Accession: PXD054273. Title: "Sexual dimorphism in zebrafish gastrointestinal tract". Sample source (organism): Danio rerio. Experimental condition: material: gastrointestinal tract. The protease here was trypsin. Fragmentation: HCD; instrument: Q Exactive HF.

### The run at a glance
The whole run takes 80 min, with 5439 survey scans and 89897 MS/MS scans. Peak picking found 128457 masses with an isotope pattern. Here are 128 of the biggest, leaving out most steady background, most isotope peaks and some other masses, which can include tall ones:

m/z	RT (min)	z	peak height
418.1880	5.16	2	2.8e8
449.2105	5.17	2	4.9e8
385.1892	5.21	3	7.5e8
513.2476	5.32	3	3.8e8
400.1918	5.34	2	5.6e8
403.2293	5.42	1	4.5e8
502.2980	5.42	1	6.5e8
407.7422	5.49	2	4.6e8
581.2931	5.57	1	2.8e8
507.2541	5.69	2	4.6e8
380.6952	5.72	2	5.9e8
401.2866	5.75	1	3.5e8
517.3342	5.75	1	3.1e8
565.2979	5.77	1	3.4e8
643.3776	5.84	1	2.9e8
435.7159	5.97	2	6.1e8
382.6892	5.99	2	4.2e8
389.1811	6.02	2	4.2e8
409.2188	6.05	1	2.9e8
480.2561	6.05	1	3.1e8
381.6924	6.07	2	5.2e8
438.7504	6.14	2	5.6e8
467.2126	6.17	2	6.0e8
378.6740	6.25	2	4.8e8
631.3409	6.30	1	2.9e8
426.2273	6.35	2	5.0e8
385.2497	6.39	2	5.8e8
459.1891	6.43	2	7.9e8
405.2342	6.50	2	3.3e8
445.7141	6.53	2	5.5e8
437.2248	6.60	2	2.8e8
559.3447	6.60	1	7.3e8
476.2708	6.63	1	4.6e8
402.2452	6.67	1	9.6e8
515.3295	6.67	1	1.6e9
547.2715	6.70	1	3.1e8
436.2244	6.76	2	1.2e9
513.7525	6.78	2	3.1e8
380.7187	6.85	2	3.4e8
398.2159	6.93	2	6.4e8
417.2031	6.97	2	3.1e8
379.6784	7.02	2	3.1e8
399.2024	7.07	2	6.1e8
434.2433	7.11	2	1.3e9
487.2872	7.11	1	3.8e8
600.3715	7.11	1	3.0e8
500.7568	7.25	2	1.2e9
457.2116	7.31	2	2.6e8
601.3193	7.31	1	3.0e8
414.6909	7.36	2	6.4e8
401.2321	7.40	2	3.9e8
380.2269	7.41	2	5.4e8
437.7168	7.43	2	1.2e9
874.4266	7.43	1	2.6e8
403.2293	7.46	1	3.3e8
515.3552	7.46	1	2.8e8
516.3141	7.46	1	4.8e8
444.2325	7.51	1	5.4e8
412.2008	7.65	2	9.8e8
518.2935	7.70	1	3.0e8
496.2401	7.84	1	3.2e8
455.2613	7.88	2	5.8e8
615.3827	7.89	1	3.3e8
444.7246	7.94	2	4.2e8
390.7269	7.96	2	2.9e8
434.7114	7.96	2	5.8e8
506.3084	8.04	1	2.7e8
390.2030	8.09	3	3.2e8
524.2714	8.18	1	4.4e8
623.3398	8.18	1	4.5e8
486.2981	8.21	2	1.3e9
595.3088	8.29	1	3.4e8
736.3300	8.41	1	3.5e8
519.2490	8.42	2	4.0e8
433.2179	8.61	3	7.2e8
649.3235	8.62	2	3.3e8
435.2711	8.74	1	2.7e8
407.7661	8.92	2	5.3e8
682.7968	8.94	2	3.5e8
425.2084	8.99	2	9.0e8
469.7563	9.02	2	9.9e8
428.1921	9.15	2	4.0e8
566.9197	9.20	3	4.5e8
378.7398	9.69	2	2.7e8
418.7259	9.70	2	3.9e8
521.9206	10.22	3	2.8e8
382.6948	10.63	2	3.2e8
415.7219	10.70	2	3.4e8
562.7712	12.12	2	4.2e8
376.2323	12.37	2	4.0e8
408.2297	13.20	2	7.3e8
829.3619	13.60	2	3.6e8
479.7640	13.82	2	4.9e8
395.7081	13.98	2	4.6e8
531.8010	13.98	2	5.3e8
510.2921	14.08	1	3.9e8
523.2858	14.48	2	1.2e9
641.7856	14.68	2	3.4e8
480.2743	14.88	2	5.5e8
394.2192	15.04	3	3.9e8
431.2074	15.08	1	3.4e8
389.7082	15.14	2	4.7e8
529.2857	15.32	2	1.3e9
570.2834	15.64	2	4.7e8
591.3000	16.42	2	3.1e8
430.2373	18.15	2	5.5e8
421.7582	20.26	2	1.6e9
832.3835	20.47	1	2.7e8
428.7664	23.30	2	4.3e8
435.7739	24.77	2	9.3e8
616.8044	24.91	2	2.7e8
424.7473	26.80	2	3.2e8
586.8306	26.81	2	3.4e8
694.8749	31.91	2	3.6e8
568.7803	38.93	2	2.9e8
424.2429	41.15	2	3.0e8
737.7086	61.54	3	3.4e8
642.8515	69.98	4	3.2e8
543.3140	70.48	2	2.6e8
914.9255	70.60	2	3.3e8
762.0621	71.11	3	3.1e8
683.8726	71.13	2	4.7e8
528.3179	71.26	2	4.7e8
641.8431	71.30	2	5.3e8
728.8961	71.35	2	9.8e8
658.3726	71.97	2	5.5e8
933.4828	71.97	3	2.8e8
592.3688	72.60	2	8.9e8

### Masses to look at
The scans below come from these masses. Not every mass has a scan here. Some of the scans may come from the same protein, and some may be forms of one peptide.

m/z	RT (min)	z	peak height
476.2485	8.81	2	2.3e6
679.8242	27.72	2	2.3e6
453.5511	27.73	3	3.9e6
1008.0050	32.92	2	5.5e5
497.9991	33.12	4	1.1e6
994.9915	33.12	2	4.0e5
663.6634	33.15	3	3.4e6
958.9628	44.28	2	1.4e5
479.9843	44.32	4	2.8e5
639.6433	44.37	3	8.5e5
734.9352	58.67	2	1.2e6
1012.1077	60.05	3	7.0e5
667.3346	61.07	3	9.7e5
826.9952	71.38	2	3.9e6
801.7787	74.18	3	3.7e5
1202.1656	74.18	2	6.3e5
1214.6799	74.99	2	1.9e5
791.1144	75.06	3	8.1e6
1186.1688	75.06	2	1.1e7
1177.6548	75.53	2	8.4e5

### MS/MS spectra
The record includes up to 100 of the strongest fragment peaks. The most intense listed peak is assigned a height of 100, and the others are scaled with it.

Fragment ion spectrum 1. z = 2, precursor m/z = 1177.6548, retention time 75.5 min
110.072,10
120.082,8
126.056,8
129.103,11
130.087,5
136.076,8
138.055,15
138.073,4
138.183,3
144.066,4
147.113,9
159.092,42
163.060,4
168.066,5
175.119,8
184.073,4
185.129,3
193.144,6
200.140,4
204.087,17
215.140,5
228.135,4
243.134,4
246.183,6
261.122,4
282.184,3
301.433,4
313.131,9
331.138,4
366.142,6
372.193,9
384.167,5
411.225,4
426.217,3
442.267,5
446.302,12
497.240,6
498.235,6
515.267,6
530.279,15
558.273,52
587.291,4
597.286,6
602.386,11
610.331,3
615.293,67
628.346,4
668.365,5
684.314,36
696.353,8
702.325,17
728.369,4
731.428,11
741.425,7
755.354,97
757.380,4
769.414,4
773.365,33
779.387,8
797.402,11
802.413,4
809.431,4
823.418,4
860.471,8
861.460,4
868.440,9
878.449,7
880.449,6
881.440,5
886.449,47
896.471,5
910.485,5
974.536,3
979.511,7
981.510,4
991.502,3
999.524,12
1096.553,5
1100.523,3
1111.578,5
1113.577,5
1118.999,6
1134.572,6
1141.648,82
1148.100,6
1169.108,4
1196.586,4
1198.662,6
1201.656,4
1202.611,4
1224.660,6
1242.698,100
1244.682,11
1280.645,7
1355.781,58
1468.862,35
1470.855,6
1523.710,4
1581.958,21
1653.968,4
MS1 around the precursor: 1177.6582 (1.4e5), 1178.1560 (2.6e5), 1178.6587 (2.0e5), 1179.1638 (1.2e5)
Rank 1: (pyro)-QFLWGSALLITPALEEGVTVVK, near certain, 99%
Source protein: Sucrase-isomaltase, intestinal (si, A0AC58HWA7)
What each peak is:
120.082  imm F
129.103  y1-H2O
130.087  y1-NH3
147.113  y1
159.092  imm W
185.129  int(AL)
215.140  int(IT)
243.134  int(LE)
246.183  y2
282.184  int(PAL)
313.131  int(WGS-H2O)
331.138  int(WGS)
372.193  b3
411.225  int(PALE)
446.302  y4
530.279  a4
558.273  b4
597.286  b5-H2O
602.386  y6
615.293  b5
684.314  b6-H2O
702.325  b6
731.428  y7
755.354  b7-H2O
773.365  b7
860.471  y8
868.440  b8-H2O
886.449  b8
981.510  b9-H2O
999.524  b9
1141.648  y11
1242.698  y12
1355.781  y13
1468.862  y14
1581.958  y15

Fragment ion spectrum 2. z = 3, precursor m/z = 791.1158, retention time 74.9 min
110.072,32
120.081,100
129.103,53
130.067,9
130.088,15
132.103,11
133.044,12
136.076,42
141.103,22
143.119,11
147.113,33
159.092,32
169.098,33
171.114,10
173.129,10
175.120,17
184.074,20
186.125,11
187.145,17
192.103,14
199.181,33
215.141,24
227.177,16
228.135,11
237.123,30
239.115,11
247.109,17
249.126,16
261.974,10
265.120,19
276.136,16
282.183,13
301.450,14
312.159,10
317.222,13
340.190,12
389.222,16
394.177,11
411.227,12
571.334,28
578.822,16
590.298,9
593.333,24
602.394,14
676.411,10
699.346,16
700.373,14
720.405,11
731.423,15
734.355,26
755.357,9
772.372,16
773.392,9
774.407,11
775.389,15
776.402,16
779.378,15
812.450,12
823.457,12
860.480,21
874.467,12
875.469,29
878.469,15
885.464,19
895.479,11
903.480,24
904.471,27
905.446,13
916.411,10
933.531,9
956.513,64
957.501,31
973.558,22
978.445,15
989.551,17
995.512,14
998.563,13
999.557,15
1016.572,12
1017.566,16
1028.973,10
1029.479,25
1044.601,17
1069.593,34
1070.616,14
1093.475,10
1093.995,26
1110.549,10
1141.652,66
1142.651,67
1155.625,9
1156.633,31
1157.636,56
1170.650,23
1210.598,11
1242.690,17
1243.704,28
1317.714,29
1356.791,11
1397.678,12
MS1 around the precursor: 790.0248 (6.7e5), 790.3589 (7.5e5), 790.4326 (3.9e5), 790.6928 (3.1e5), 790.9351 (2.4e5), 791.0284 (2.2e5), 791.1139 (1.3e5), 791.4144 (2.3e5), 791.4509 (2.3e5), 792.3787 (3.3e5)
Relative to scan 1, the neutral mass is about 17.03 Da heavier. Shared peaks include scan 1's y1, y6, y7, y8, y11 and y12. Moved by the same mass: scan 1's b3 to 389.222, b8 to 903.480, b9 to 1016.572.
Rank 1: QFLWGSALLITPALEEGVTVVK, near certain, 98%
Source protein: Sucrase-isomaltase, intestinal (si, A0AC58HWA7)
What each peak is:
120.081  imm F
129.103  y1-H2O
130.088  y1-NH3
147.113  y1
159.092  imm W
173.129  y3(2+)
215.141  y4-NH3(2+)
276.136  b2
282.183  int(PAL)
389.222  b3
411.227  int(PALE)
571.334  y11(2+)
602.394  y6
731.423  y7
772.372  b7-H2O
860.480  y8
885.464  b8-H2O
903.480  b8
973.558  y9
998.563  b9-H2O
999.557  b9-H2O+i
1016.572  b9
1044.601  y10
1141.652  y11
1142.651  y11+i
1242.690  y12

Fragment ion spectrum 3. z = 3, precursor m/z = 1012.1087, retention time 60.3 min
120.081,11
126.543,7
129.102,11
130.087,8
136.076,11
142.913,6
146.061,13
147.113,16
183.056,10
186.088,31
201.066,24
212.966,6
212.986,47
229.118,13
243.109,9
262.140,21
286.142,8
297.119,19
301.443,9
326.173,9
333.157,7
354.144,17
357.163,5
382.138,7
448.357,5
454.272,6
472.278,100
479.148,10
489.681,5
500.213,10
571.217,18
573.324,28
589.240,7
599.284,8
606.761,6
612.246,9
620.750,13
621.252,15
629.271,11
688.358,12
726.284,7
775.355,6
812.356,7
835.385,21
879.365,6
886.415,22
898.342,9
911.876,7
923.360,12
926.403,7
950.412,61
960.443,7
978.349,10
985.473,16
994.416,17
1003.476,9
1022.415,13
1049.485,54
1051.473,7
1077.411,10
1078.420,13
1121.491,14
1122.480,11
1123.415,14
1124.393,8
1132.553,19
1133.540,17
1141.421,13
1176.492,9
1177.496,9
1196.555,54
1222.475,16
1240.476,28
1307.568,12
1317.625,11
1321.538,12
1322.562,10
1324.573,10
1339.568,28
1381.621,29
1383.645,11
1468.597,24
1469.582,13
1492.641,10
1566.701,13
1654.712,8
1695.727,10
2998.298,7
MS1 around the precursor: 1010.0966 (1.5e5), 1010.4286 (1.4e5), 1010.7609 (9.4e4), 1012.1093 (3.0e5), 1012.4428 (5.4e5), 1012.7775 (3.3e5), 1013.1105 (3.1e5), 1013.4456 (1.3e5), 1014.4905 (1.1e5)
Rank 1: W(diox)YDYHTNEVVEGQGQFVDM(ox)DTPLDK, very likely, 90%
Source protein: Sucrase-isomaltase, intestinal (si, A0AC58HWA7)
What each peak is:
120.081  imm F
129.102  y1-H2O
130.087  y1-NH3
136.076  imm Y
147.113  y1
186.088  int(GQ)
229.118  int(EV)
243.109  int(GQG)
262.140  y2
286.142  int(VEG)
326.173  int(PLD)
333.157  int(GQF)
354.144  a2
382.138  b2
454.272  y4-H2O
472.278  y4
479.148  b3-H2O
571.217  b8(2+)
573.324  y5
612.246  b9-NH3(2+)
620.750  b9(2+)
621.252  b9(2+)+i
688.358  y6
726.284  b11-NH3(2+)
775.355  y14-NH3(2+)
835.385  y7
886.415  y8-CH4SO
898.342  b6
950.412  y8
1003.476  y18-NH3(2+)
1049.485  y9
1123.415  b8-H2O
1124.393  b8-NH3
1132.553  y10-CH4SO
1141.421  b8
1196.555  y10
1222.475  b9-H2O
1240.476  b9
1307.568  y11-NH3
1317.625  y12-CH4SO
1321.538  b10-H2O
1339.568  b10
1381.621  y12
1468.597  b11
1492.641  y13-NH3
1566.701  y14
1695.727  y15

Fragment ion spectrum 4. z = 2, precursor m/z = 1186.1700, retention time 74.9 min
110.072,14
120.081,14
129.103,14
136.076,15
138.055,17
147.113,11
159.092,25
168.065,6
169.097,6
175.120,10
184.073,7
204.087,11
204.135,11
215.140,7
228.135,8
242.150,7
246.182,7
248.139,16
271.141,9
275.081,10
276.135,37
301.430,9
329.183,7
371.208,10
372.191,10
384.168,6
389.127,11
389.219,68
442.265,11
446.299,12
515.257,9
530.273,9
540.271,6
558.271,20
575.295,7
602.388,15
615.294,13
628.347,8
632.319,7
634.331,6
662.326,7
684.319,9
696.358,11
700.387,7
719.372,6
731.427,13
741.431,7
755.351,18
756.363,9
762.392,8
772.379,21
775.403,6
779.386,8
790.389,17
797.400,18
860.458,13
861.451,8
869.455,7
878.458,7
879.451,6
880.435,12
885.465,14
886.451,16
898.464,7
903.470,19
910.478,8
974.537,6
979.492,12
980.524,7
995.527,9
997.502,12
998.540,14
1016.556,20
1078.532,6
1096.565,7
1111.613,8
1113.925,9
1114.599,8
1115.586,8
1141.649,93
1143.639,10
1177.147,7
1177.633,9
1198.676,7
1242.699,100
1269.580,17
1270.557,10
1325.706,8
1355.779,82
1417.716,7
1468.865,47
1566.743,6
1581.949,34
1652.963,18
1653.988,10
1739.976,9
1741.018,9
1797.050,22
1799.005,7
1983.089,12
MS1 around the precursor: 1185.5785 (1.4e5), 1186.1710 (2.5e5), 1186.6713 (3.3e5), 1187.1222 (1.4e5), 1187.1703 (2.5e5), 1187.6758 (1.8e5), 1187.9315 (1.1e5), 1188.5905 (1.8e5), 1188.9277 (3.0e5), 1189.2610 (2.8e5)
The same neutral mass as scan 2, at another charge and at about the same time. Shared peaks include that scan's b3, b8, b9, y1, y6, y7, y11 and y12.
Rank 1: QFLWGSALLITPALEEGVTVVK, near certain, 99%
Source protein: Sucrase-isomaltase, intestinal (si, A0AC58HWA7)
What each peak is:
120.081  imm F
129.103  y1-H2O
147.113  y1
159.092  imm W
169.097  int(PA)
215.140  int(IT)
246.182  y2
248.139  a2
276.135  b2
329.183  int(GSAL)
371.208  b3-H2O
372.191  b3-NH3
389.219  b3
446.299  y4
540.271  int(PALEE)
558.271  b4-NH3
575.295  b4
602.388  y6
615.294  b5-NH3
632.319  b5
731.427  y7
762.392  a7
772.379  b7-H2O
790.389  b7
885.465  b8-H2O
886.451  b8-NH3
903.470  b8
998.540  b9-H2O
1016.556  b9
1141.649  y11
1242.699  y12
1355.779  y13
1468.865  y14
1581.949  y15
1797.050  y18

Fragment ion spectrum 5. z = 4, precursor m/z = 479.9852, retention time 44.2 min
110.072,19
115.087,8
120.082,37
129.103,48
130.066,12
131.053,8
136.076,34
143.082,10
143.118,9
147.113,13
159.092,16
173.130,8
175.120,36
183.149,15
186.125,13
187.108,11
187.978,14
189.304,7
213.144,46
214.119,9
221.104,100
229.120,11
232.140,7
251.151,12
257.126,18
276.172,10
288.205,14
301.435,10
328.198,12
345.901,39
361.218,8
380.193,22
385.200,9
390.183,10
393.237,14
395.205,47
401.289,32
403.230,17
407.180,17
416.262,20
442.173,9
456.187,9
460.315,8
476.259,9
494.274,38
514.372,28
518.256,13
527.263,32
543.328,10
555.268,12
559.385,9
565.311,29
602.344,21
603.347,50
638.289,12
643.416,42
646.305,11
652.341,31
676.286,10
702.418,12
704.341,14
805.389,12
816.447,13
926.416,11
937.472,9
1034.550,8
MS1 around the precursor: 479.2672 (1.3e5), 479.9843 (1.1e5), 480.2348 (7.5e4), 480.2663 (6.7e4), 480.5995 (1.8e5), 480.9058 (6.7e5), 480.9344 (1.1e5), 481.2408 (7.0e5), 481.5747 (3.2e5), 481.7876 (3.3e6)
Rank 1: LHEFVNDEKTWDIDR, near certain, 99%
Source protein: Sucrase-isomaltase, intestinal (si, A0AC58HWA7)
What each peak is:
110.072  imm H
120.082  imm F
159.092  imm W
175.120  y1
251.151  b2
380.193  b3
403.230  y3
518.256  y4
527.263  b4
646.305  y10(2+)
704.341  y5
805.389  y6

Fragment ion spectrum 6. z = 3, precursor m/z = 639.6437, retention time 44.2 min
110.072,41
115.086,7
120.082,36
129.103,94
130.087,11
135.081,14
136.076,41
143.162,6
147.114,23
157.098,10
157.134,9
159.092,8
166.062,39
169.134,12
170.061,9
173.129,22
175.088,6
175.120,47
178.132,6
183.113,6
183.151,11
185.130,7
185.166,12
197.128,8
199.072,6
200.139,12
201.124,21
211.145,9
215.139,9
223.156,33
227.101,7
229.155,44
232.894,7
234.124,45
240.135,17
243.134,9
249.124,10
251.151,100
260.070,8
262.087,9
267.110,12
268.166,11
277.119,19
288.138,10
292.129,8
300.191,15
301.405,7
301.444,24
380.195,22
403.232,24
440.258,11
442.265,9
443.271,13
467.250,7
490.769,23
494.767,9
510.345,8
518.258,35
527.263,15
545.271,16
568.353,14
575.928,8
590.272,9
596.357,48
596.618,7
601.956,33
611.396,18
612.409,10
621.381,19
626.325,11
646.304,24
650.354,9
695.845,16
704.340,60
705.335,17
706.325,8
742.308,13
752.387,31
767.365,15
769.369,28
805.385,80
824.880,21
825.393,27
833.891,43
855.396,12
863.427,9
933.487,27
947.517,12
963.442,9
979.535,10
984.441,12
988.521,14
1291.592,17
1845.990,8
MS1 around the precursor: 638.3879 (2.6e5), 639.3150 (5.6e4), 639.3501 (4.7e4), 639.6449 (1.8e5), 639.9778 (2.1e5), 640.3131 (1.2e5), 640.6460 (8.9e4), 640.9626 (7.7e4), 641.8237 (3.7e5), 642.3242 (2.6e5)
Same neutral mass as scan 5, at another charge and at about the same time. Shared peaks include scan 5's b3, b4, y1, y3, y4, y5, y6 and y10(2+).
Rank 1: LHEFVNDEKTWDIDR, near certain, 99%
Source protein: Sucrase-isomaltase, intestinal (si, A0AC58HWA7)
What each peak is:
110.072  imm H
120.082  imm F
159.092  imm W
175.120  y1
223.156  a2
251.151  b2
380.195  b3
403.232  y3
467.250  y7(2+)
518.258  y4
527.263  b4
545.271  int(EKTW)
626.325  b5
646.304  y10(2+)
695.845  y11(2+)
704.340  y5
769.369  y12(2+)
805.385  y6
824.880  y13-H2O(2+)
833.891  y13(2+)
855.396  b7
933.487  y7
984.441  b8
1291.592  y10

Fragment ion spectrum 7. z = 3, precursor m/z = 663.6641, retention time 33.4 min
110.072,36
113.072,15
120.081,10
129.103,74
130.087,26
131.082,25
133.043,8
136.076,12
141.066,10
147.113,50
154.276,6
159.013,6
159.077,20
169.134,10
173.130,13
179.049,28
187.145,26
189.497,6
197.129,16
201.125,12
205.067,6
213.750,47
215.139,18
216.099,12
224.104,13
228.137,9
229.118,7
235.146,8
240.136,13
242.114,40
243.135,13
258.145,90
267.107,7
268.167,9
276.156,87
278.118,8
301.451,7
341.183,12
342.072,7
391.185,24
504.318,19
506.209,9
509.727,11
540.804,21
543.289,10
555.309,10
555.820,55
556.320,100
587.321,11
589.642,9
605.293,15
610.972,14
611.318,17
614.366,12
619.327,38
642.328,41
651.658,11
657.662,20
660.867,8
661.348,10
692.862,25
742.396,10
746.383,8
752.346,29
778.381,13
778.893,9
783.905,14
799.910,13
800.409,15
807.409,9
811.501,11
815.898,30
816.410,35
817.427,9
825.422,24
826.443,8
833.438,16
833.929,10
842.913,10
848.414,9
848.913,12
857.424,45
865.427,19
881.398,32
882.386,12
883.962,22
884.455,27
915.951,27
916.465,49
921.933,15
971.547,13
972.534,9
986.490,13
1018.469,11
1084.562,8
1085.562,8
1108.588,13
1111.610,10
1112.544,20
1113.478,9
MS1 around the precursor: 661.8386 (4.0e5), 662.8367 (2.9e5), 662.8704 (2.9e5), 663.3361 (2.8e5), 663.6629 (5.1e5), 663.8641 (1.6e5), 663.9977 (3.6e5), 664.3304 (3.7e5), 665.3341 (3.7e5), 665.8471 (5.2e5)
Rank 1: GTTVVRPM(ox)LHEFVN(deam)DEK, very likely, 95%; alternatively GTTVVRP(ox)MLHEFVN(deam)DEK, long shot, 5%
The peaks do not settle the modification site.
Source protein: Sucrase-isomaltase, intestinal (si, A0AC58HWA7)
What each peak is for the leading candidate:
110.072  imm H
120.081  imm F
129.103  y1-H2O
130.087  y1-NH3
131.082  a2
141.066  b2-H2O
147.113  y1
159.077  b2
173.130  int(TV-CO)
201.125  int(TV)
242.114  b3-H2O
258.145  y2-H2O
267.107  int(HE)
276.156  y2
341.183  b4-H2O
391.185  y3
506.209  y4
509.727  y8(2+)
610.972  y15(3+)
614.366  b6
619.327  b11(2+)
642.328  parent-CH4SO(3+)
657.662  parent-H2O(3+)
692.862  b12(2+)
742.396  b13(2+)
752.346  y6
783.905  y13-CH4SO(2+)
799.910  b14(2+)
800.409  b14(2+)+i
815.898  y13(2+)
833.438  y14-CH4SO(2+)
848.414  b15-H2O(2+)
848.913  b15-NH3(2+)
857.424  b15(2+)
865.427  y14(2+)
881.398  y7
883.962  y15-CH4SO(2+)
915.951  y15(2+)
921.933  b16(2+)
971.547  b9
1108.588  b10

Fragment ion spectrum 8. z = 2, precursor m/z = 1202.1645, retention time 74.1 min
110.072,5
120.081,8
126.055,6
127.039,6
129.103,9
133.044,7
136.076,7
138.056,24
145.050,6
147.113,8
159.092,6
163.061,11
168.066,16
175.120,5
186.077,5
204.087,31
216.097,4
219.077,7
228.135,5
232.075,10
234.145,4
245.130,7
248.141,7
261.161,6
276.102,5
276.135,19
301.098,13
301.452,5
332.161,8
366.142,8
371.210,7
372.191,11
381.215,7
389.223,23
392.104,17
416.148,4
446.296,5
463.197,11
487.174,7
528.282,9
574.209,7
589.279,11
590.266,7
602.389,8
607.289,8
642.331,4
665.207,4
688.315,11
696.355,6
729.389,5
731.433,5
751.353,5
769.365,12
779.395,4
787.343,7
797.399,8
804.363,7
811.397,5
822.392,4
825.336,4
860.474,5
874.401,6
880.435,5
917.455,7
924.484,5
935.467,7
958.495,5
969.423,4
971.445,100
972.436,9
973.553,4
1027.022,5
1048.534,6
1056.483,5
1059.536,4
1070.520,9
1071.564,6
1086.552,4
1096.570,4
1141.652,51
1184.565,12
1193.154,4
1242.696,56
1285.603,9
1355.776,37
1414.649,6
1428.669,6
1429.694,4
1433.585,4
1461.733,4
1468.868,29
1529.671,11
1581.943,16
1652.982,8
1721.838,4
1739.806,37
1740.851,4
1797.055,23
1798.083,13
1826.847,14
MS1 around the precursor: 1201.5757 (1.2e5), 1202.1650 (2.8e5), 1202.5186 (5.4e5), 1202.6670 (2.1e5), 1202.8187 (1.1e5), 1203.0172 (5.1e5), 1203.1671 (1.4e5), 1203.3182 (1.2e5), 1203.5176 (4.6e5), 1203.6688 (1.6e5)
Compared with scan 2, this peptide measures about 31.99 Da heavier. The peaks in common include scan 2's b3, y1, y6, y7, y8, y9, y11 and y12. Shifted by that mass: that scan's b8 to 935.467.
Rank 1: QFLW(diox)GSALLITPALEEGVTVVK, very likely, 90%
Source protein: Sucrase-isomaltase, intestinal (si, A0AC58HWA7)
What each peak is:
120.081  imm F
129.103  y1-H2O
147.113  y1
159.092  imm W
216.097  int(GSA)
248.141  a2
276.135  b2
371.210  b3-H2O
372.191  b3-NH3
389.223  b3
446.296  y4
589.279  b4-H2O
590.266  b4-NH3
602.389  y6
607.289  b4
731.433  y7
751.353  b6
804.363  b7-H2O
822.392  b7
860.474  y8
917.455  b8-H2O
935.467  b8
973.553  y9
1048.534  b9
1141.652  y11
1193.154  parent-H2O(2+)
1242.696  y12
1355.776  y13
1468.868  y14
1581.943  y15
1652.982  y16
1797.055  y18

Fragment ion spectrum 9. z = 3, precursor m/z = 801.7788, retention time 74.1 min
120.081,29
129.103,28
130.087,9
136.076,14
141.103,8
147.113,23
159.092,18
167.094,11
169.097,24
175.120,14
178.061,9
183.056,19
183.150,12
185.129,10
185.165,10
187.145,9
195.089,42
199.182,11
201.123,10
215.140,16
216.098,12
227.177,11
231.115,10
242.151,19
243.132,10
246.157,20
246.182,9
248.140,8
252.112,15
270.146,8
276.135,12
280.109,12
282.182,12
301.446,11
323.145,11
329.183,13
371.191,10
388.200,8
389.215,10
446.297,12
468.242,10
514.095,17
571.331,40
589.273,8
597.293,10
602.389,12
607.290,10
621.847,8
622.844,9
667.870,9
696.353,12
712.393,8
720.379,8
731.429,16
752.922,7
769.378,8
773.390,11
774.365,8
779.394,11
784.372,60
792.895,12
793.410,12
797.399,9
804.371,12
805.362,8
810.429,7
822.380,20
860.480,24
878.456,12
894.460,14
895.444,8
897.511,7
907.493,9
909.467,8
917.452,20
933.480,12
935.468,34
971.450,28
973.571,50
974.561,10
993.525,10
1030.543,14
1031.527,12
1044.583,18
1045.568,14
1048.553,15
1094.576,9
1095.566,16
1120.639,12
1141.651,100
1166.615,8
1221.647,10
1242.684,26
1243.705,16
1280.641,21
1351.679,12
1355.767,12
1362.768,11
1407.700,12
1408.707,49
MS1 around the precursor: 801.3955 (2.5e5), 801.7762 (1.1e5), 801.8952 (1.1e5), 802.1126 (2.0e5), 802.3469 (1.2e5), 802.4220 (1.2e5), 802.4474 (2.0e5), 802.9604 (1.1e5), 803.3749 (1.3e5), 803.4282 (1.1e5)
The same neutral mass as scan 8, at another charge and at about the same time. The peaks in common include that scan's y4, y6, y7, y8, y9, y11, y12 and y13.
Rank 1: QFLW(diox)GSALLITPALEEGVTVVK, very likely, 90%
Source protein: Sucrase-isomaltase, intestinal (si, A0AC58HWA7)
What each peak is:
120.081  imm F
129.103  y1-H2O
130.087  y1-NH3
147.113  y1
159.092  imm W
215.140  y4-NH3(2+)
216.098  int(GSA)
246.182  y2
248.140  a2
270.146  int(TPA)
276.135  b2
282.182  int(PAL)
329.183  int(GSAL)
389.215  b3
446.297  y4
571.331  y11(2+)
589.273  b4-H2O
597.293  int(PALEEG)
602.389  y6
607.290  b4
621.847  y12(2+)
731.429  y7
804.371  b7-H2O
805.362  b7-NH3
822.380  b7
860.480  y8
917.452  b8-H2O
935.468  b8
973.571  y9
1030.543  b9-H2O
1031.527  b9-NH3
1044.583  y10
1048.553  b9
1141.651  y11
1242.684  y12
1355.767  y13

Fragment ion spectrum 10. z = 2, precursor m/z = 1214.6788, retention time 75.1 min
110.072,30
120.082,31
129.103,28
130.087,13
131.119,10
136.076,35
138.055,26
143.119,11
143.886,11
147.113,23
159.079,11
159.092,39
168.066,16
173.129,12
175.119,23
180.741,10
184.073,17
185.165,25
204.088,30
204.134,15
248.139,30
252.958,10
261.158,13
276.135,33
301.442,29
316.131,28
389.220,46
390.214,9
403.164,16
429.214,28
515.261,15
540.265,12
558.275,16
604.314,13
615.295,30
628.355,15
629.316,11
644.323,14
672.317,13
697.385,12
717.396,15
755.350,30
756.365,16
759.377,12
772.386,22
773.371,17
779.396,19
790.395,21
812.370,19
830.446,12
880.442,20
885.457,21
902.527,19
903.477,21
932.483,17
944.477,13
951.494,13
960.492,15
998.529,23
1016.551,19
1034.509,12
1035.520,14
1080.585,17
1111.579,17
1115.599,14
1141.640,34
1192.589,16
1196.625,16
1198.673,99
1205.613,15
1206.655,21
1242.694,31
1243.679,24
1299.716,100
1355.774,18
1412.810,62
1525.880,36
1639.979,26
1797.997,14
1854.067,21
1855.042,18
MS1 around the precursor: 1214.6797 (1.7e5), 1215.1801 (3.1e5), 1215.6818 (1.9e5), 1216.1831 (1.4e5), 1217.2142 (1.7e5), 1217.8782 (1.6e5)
Rank 1: QFLWGSALLITPALEE(cam)GVTVVK, long shot, 20%; alternatively QFLWGSALLITPALE(cam)EGVTVVK, long shot, 15%
The peaks do not settle the modification site.
Source protein: Sucrase-isomaltase, intestinal (si, A0AC58HWA7), if the peptide is right
What each peak is for the leading candidate:
120.082  imm F
129.103  y1-H2O
130.087  y1-NH3
147.113  y1
159.079  int(SA)
159.092  imm W
248.139  a2
276.135  b2
389.220  b3
558.275  b4-NH3
615.295  b5-NH3
772.386  b7-H2O
773.371  b7-NH3
790.395  b7
885.457  b8-H2O
903.477  b8
1016.551  b9
1141.640  y21-H2O(2+)
1198.673  y11
1299.716  y12
1412.810  y13
1525.880  y14
1854.067  y18

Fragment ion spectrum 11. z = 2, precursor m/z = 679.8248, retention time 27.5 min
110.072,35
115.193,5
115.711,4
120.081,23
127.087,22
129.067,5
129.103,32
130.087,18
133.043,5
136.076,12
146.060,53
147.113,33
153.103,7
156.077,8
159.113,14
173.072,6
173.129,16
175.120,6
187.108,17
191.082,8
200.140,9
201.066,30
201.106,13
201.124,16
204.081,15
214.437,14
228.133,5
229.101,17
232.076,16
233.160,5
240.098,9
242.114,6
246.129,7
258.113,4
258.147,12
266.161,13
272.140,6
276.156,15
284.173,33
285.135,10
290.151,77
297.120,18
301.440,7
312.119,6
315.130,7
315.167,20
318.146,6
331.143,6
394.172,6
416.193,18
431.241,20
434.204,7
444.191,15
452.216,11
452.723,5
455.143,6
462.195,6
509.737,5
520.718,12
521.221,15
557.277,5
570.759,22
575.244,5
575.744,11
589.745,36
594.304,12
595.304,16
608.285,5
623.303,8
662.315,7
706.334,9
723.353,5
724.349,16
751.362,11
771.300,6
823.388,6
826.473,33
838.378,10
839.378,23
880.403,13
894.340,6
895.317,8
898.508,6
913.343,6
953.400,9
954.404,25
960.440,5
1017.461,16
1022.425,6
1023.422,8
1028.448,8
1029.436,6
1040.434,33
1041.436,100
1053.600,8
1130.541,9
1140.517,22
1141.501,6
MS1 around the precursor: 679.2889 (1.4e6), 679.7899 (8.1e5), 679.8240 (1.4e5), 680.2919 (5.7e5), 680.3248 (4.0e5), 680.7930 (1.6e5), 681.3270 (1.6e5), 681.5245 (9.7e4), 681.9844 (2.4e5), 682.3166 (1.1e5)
Rank 1: PMLHEFVNDEK, very likely, 90%
Source protein: Sucrase-isomaltase, intestinal (si, A0AC58HWA7)
What each peak is:
110.072  imm H
120.081  imm F
129.103  y1-H2O
130.087  y1-NH3
147.113  y1
201.106  a2
229.101  b2
258.147  y2-H2O
276.156  y2
608.285  b5
751.362  y6
880.403  y7
1017.461  y8
1130.541  y9

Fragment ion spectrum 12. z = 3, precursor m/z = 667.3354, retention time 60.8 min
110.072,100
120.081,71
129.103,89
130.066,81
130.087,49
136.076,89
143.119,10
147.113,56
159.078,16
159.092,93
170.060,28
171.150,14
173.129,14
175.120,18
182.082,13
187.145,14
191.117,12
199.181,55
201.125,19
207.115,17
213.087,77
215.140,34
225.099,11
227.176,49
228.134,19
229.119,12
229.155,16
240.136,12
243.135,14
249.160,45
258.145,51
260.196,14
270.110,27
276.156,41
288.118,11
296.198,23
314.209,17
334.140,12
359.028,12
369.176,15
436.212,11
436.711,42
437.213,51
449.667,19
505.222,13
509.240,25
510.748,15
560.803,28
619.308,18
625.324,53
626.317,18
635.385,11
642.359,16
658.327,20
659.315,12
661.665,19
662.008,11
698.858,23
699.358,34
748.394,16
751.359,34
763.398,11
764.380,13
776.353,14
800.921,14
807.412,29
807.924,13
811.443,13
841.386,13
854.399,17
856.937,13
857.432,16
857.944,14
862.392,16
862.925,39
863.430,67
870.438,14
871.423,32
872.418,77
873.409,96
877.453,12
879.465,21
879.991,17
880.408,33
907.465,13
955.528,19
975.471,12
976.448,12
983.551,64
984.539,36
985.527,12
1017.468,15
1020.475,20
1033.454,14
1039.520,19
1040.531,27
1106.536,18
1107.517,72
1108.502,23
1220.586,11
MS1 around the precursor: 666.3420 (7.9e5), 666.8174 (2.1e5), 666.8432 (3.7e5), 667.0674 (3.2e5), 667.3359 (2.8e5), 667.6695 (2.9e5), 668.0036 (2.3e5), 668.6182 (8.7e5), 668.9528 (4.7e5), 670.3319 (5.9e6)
Rank 1: (fo)-GTTVVRPMLHEFVNDEK, toss-up, 45%; alternatively GTT(fo)VVRPMLHEFVNDEK, long shot, 20%; alternatively GT(fo)TVVRPMLHEFVNDEK, long shot, 15%
The peaks do not settle the modification site.
Source protein: Sucrase-isomaltase, intestinal (si, A0AC58HWA7)
What each peak is for the leading candidate:
110.072  imm H
120.081  imm F
129.103  y1-H2O
130.066  y2-NH3(2+)
130.087  y1-NH3
147.113  y1
159.078  a2
258.145  y2-H2O
270.110  b3-H2O
276.156  y2
288.118  b3
369.176  b4-H2O
505.222  y4
509.240  y8(2+)
560.803  b10(2+)
625.324  b11(2+)
642.359  b6
661.665  parent-NH3(3+)
698.858  b12(2+)
699.358  b12(2+)+i
748.394  b13(2+)
751.359  y6
807.412  y13(2+)
856.937  y14(2+)
857.432  y14(2+)+i
862.392  y7-H2O
862.925  b15(2+)
863.430  b15(2+)+i
880.408  y7
907.465  y15(2+)
983.551  b9
1017.468  y8

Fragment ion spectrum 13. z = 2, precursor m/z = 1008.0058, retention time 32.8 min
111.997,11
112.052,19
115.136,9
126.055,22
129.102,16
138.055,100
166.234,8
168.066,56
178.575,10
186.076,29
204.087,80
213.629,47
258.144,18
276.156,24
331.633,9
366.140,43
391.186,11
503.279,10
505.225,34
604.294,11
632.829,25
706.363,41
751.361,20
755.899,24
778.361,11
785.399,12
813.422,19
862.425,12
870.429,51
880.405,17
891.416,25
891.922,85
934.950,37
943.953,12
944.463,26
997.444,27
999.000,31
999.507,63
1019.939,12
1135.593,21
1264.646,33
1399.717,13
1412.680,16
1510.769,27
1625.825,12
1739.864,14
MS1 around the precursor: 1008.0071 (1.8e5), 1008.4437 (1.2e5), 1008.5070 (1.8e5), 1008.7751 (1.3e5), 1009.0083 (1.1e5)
Rank 1: none found

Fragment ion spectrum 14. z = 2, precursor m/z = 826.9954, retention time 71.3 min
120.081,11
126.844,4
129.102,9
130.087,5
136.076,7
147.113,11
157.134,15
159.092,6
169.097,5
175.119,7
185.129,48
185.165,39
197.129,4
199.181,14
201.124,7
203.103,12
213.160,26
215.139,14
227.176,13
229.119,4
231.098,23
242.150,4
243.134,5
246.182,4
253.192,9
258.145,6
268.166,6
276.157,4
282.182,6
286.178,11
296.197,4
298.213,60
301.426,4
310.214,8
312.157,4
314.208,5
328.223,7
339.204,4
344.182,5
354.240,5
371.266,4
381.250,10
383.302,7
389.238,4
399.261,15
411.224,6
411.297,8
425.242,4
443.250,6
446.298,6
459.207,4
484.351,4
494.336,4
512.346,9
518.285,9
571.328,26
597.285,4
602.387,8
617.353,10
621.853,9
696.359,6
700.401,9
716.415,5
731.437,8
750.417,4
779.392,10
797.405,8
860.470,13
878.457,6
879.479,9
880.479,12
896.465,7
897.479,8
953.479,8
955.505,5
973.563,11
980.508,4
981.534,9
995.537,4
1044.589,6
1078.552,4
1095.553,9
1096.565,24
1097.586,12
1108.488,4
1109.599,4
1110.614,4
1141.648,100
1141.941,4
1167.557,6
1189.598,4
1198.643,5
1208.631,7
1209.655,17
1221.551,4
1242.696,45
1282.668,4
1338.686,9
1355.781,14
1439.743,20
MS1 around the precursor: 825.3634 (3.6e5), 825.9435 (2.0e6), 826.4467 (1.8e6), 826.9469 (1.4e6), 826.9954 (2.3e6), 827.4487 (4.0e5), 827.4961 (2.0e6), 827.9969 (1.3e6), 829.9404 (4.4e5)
Compared with scan 4, the neutral mass is about 718.35 Da lighter. Recurring here: that scan's y1, y2, y4, y6, y7, y11, y12 and y13. Moved by the same mass: that scan's b9 to 298.213 (b3 here).
Rank 1: ALLITPALEEGVTVVK, near certain, 99%
Source protein: Sucrase-isomaltase, intestinal (si, A0AC58HWA7)
What each peak is:
129.102  y1-H2O
130.087  y1-NH3
147.113  y1
157.134  a2
185.129  b2
246.182  y2
258.145  int(GVT)
282.182  int(PAL)
298.213  b3
328.223  y3-NH3
383.302  a4
399.261  int(VTVV)
411.224  int(PALE)
411.297  b4
446.298  y4
484.351  a5
494.336  b5-H2O
512.346  b5
571.328  y11(2+)
602.387  y6
621.853  y12(2+)
731.437  y7
860.470  y8
973.563  y9
1044.589  y10
1141.648  y11
1242.696  y12
1355.781  y13

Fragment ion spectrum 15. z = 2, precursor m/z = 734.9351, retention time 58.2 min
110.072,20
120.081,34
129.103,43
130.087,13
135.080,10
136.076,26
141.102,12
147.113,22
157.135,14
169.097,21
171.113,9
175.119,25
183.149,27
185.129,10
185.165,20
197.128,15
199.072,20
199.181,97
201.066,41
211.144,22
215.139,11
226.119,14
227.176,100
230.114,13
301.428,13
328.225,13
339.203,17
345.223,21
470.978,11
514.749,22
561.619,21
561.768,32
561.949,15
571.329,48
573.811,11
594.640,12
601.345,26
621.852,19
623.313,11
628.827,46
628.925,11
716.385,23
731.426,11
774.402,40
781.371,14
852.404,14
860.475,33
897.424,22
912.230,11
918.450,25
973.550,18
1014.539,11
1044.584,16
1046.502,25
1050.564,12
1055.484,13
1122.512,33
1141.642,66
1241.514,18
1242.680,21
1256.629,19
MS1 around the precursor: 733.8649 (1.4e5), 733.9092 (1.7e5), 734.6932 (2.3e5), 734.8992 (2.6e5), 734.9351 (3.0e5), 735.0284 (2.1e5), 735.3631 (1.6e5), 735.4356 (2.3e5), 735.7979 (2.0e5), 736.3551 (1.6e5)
Relative to scan 14, the neutral mass is about 184.12 Da lighter. Shared peaks include that scan's y7, y8, y9, y10, y11, y11(2+), y12 and y12(2+). Moved by the same mass: scan 14's b4 to 227.176 (b2 here), b5 to 328.225 (b3 here).
Rank 1: LITPALEEGVTVVK, near certain, 99%
Source protein: Sucrase-isomaltase, intestinal (si, A0AC58HWA7)
What each peak is:
129.103  y1-H2O
130.087  y1-NH3
147.113  y1
199.181  a2
227.176  b2
328.225  b3
571.329  y11(2+)
621.852  y12(2+)
731.426  y7
860.475  y8
973.550  y9
1044.584  y10
1141.642  y11
1242.680  y12

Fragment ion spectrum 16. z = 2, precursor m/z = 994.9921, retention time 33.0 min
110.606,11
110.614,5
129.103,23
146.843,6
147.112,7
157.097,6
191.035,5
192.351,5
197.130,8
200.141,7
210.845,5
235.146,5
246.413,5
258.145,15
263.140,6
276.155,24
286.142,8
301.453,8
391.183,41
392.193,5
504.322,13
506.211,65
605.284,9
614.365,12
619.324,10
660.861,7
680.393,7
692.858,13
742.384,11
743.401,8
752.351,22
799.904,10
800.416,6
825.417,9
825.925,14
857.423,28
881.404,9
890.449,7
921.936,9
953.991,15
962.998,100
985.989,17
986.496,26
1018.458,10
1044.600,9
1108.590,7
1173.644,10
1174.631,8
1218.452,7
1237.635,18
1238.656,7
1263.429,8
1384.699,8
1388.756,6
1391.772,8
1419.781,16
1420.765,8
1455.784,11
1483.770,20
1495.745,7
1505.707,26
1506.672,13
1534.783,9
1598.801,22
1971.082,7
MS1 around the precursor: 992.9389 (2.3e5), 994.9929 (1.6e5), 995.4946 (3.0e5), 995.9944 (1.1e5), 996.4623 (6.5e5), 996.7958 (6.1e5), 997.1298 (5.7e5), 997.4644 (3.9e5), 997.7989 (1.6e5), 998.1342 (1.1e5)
The same neutral mass as scan 7, in a different charge state and at about the same time. Recurring here: that scan's b15(2+), b16(2+), y1, y2, y3, y4, y6 and y7.
Rank 1: GTTVVRPM(ox)LHEFVN(deam)DEK, very likely, 95%; alternatively GTTVVRP(ox)MLHEFVN(deam)DEK, long shot, 5%
The peaks do not settle the modification site.
Source protein: Sucrase-isomaltase, intestinal (si, A0AC58HWA7)
What each peak is for the leading candidate:
129.103  y1-H2O
147.112  y1
258.145  y2-H2O
276.155  y2
391.183  y3
506.211  y4
605.284  y5
614.365  b6
619.324  b11(2+)
692.858  b12(2+)
742.384  b13(2+)
752.351  y6
799.904  b14(2+)
857.423  b15(2+)
881.404  y7
921.936  b16(2+)
962.998  parent-CH4SO(2+)
985.989  parent-H2O(2+)
986.496  parent-NH3(2+)
1018.458  y8
1044.600  b10-CH4SO
1108.590  b10
1173.644  b11-CH4SO
1237.635  b11
1384.699  b12
1419.781  b13-CH4SO
1455.784  a13
1483.770  b13
1598.801  b14

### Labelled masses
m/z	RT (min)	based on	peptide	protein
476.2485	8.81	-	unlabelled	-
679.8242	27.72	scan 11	PMLHEFVNDEK	Sucrase-isomaltase, intestinal (A0AC58HWA7)
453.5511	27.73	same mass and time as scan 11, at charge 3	PMLHEFVNDEK	Sucrase-isomaltase, intestinal (A0AC58HWA7)
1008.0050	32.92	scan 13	unlabelled	-
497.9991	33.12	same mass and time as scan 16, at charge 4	GTTVVRPM(ox)LHEFVN(deam)DEK (site uncertain)	Sucrase-isomaltase, intestinal (A0AC58HWA7)
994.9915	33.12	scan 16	GTTVVRPM(ox)LHEFVN(deam)DEK (site uncertain)	Sucrase-isomaltase, intestinal (A0AC58HWA7)
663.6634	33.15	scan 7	GTTVVRPM(ox)LHEFVN(deam)DEK (site uncertain)	Sucrase-isomaltase, intestinal (A0AC58HWA7)
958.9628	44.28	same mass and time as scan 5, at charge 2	LHEFVNDEKTWDIDR	Sucrase-isomaltase, intestinal (A0AC58HWA7)
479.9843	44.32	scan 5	LHEFVNDEKTWDIDR	Sucrase-isomaltase, intestinal (A0AC58HWA7)
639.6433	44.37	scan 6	LHEFVNDEKTWDIDR	Sucrase-isomaltase, intestinal (A0AC58HWA7)
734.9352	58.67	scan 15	LITPALEEGVTVVK	Sucrase-isomaltase, intestinal (A0AC58HWA7)
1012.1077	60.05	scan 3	W(diox)YDYHTNEVVEGQGQFVDM(ox)DTPLDK	Sucrase-isomaltase, intestinal (A0AC58HWA7)
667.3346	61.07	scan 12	(fo)-GTTVVRPMLHEFVNDEK (site uncertain)	Sucrase-isomaltase, intestinal (A0AC58HWA7)
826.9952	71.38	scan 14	ALLITPALEEGVTVVK	Sucrase-isomaltase, intestinal (A0AC58HWA7)
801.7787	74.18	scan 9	QFLW(diox)GSALLITPALEEGVTVVK	Sucrase-isomaltase, intestinal (A0AC58HWA7)
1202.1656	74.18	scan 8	QFLW(diox)GSALLITPALEEGVTVVK	Sucrase-isomaltase, intestinal (A0AC58HWA7)
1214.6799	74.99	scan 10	QFLWGSALLITPALEE(cam)GVTVVK (only a guess)	Sucrase-isomaltase, intestinal (A0AC58HWA7), if the peptide is right
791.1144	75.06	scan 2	QFLWGSALLITPALEEGVTVVK	Sucrase-isomaltase, intestinal (A0AC58HWA7)
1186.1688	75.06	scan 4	QFLWGSALLITPALEEGVTVVK	Sucrase-isomaltase, intestinal (A0AC58HWA7)
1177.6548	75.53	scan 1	(pyro)-QFLWGSALLITPALEEGVTVVK	Sucrase-isomaltase, intestinal (A0AC58HWA7)

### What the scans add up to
- Scans 1, 2, 3, 4, 5, 6, 7, 8, 9, 11, 12, 14, 15 and 16: 7 peptides of Sucrase-isomaltase, intestinal (si, A0AC58HWA7). These scans cover residues 1587-1631 and 1639-1663 of its 1809 residues. Scan 10 may belong here too.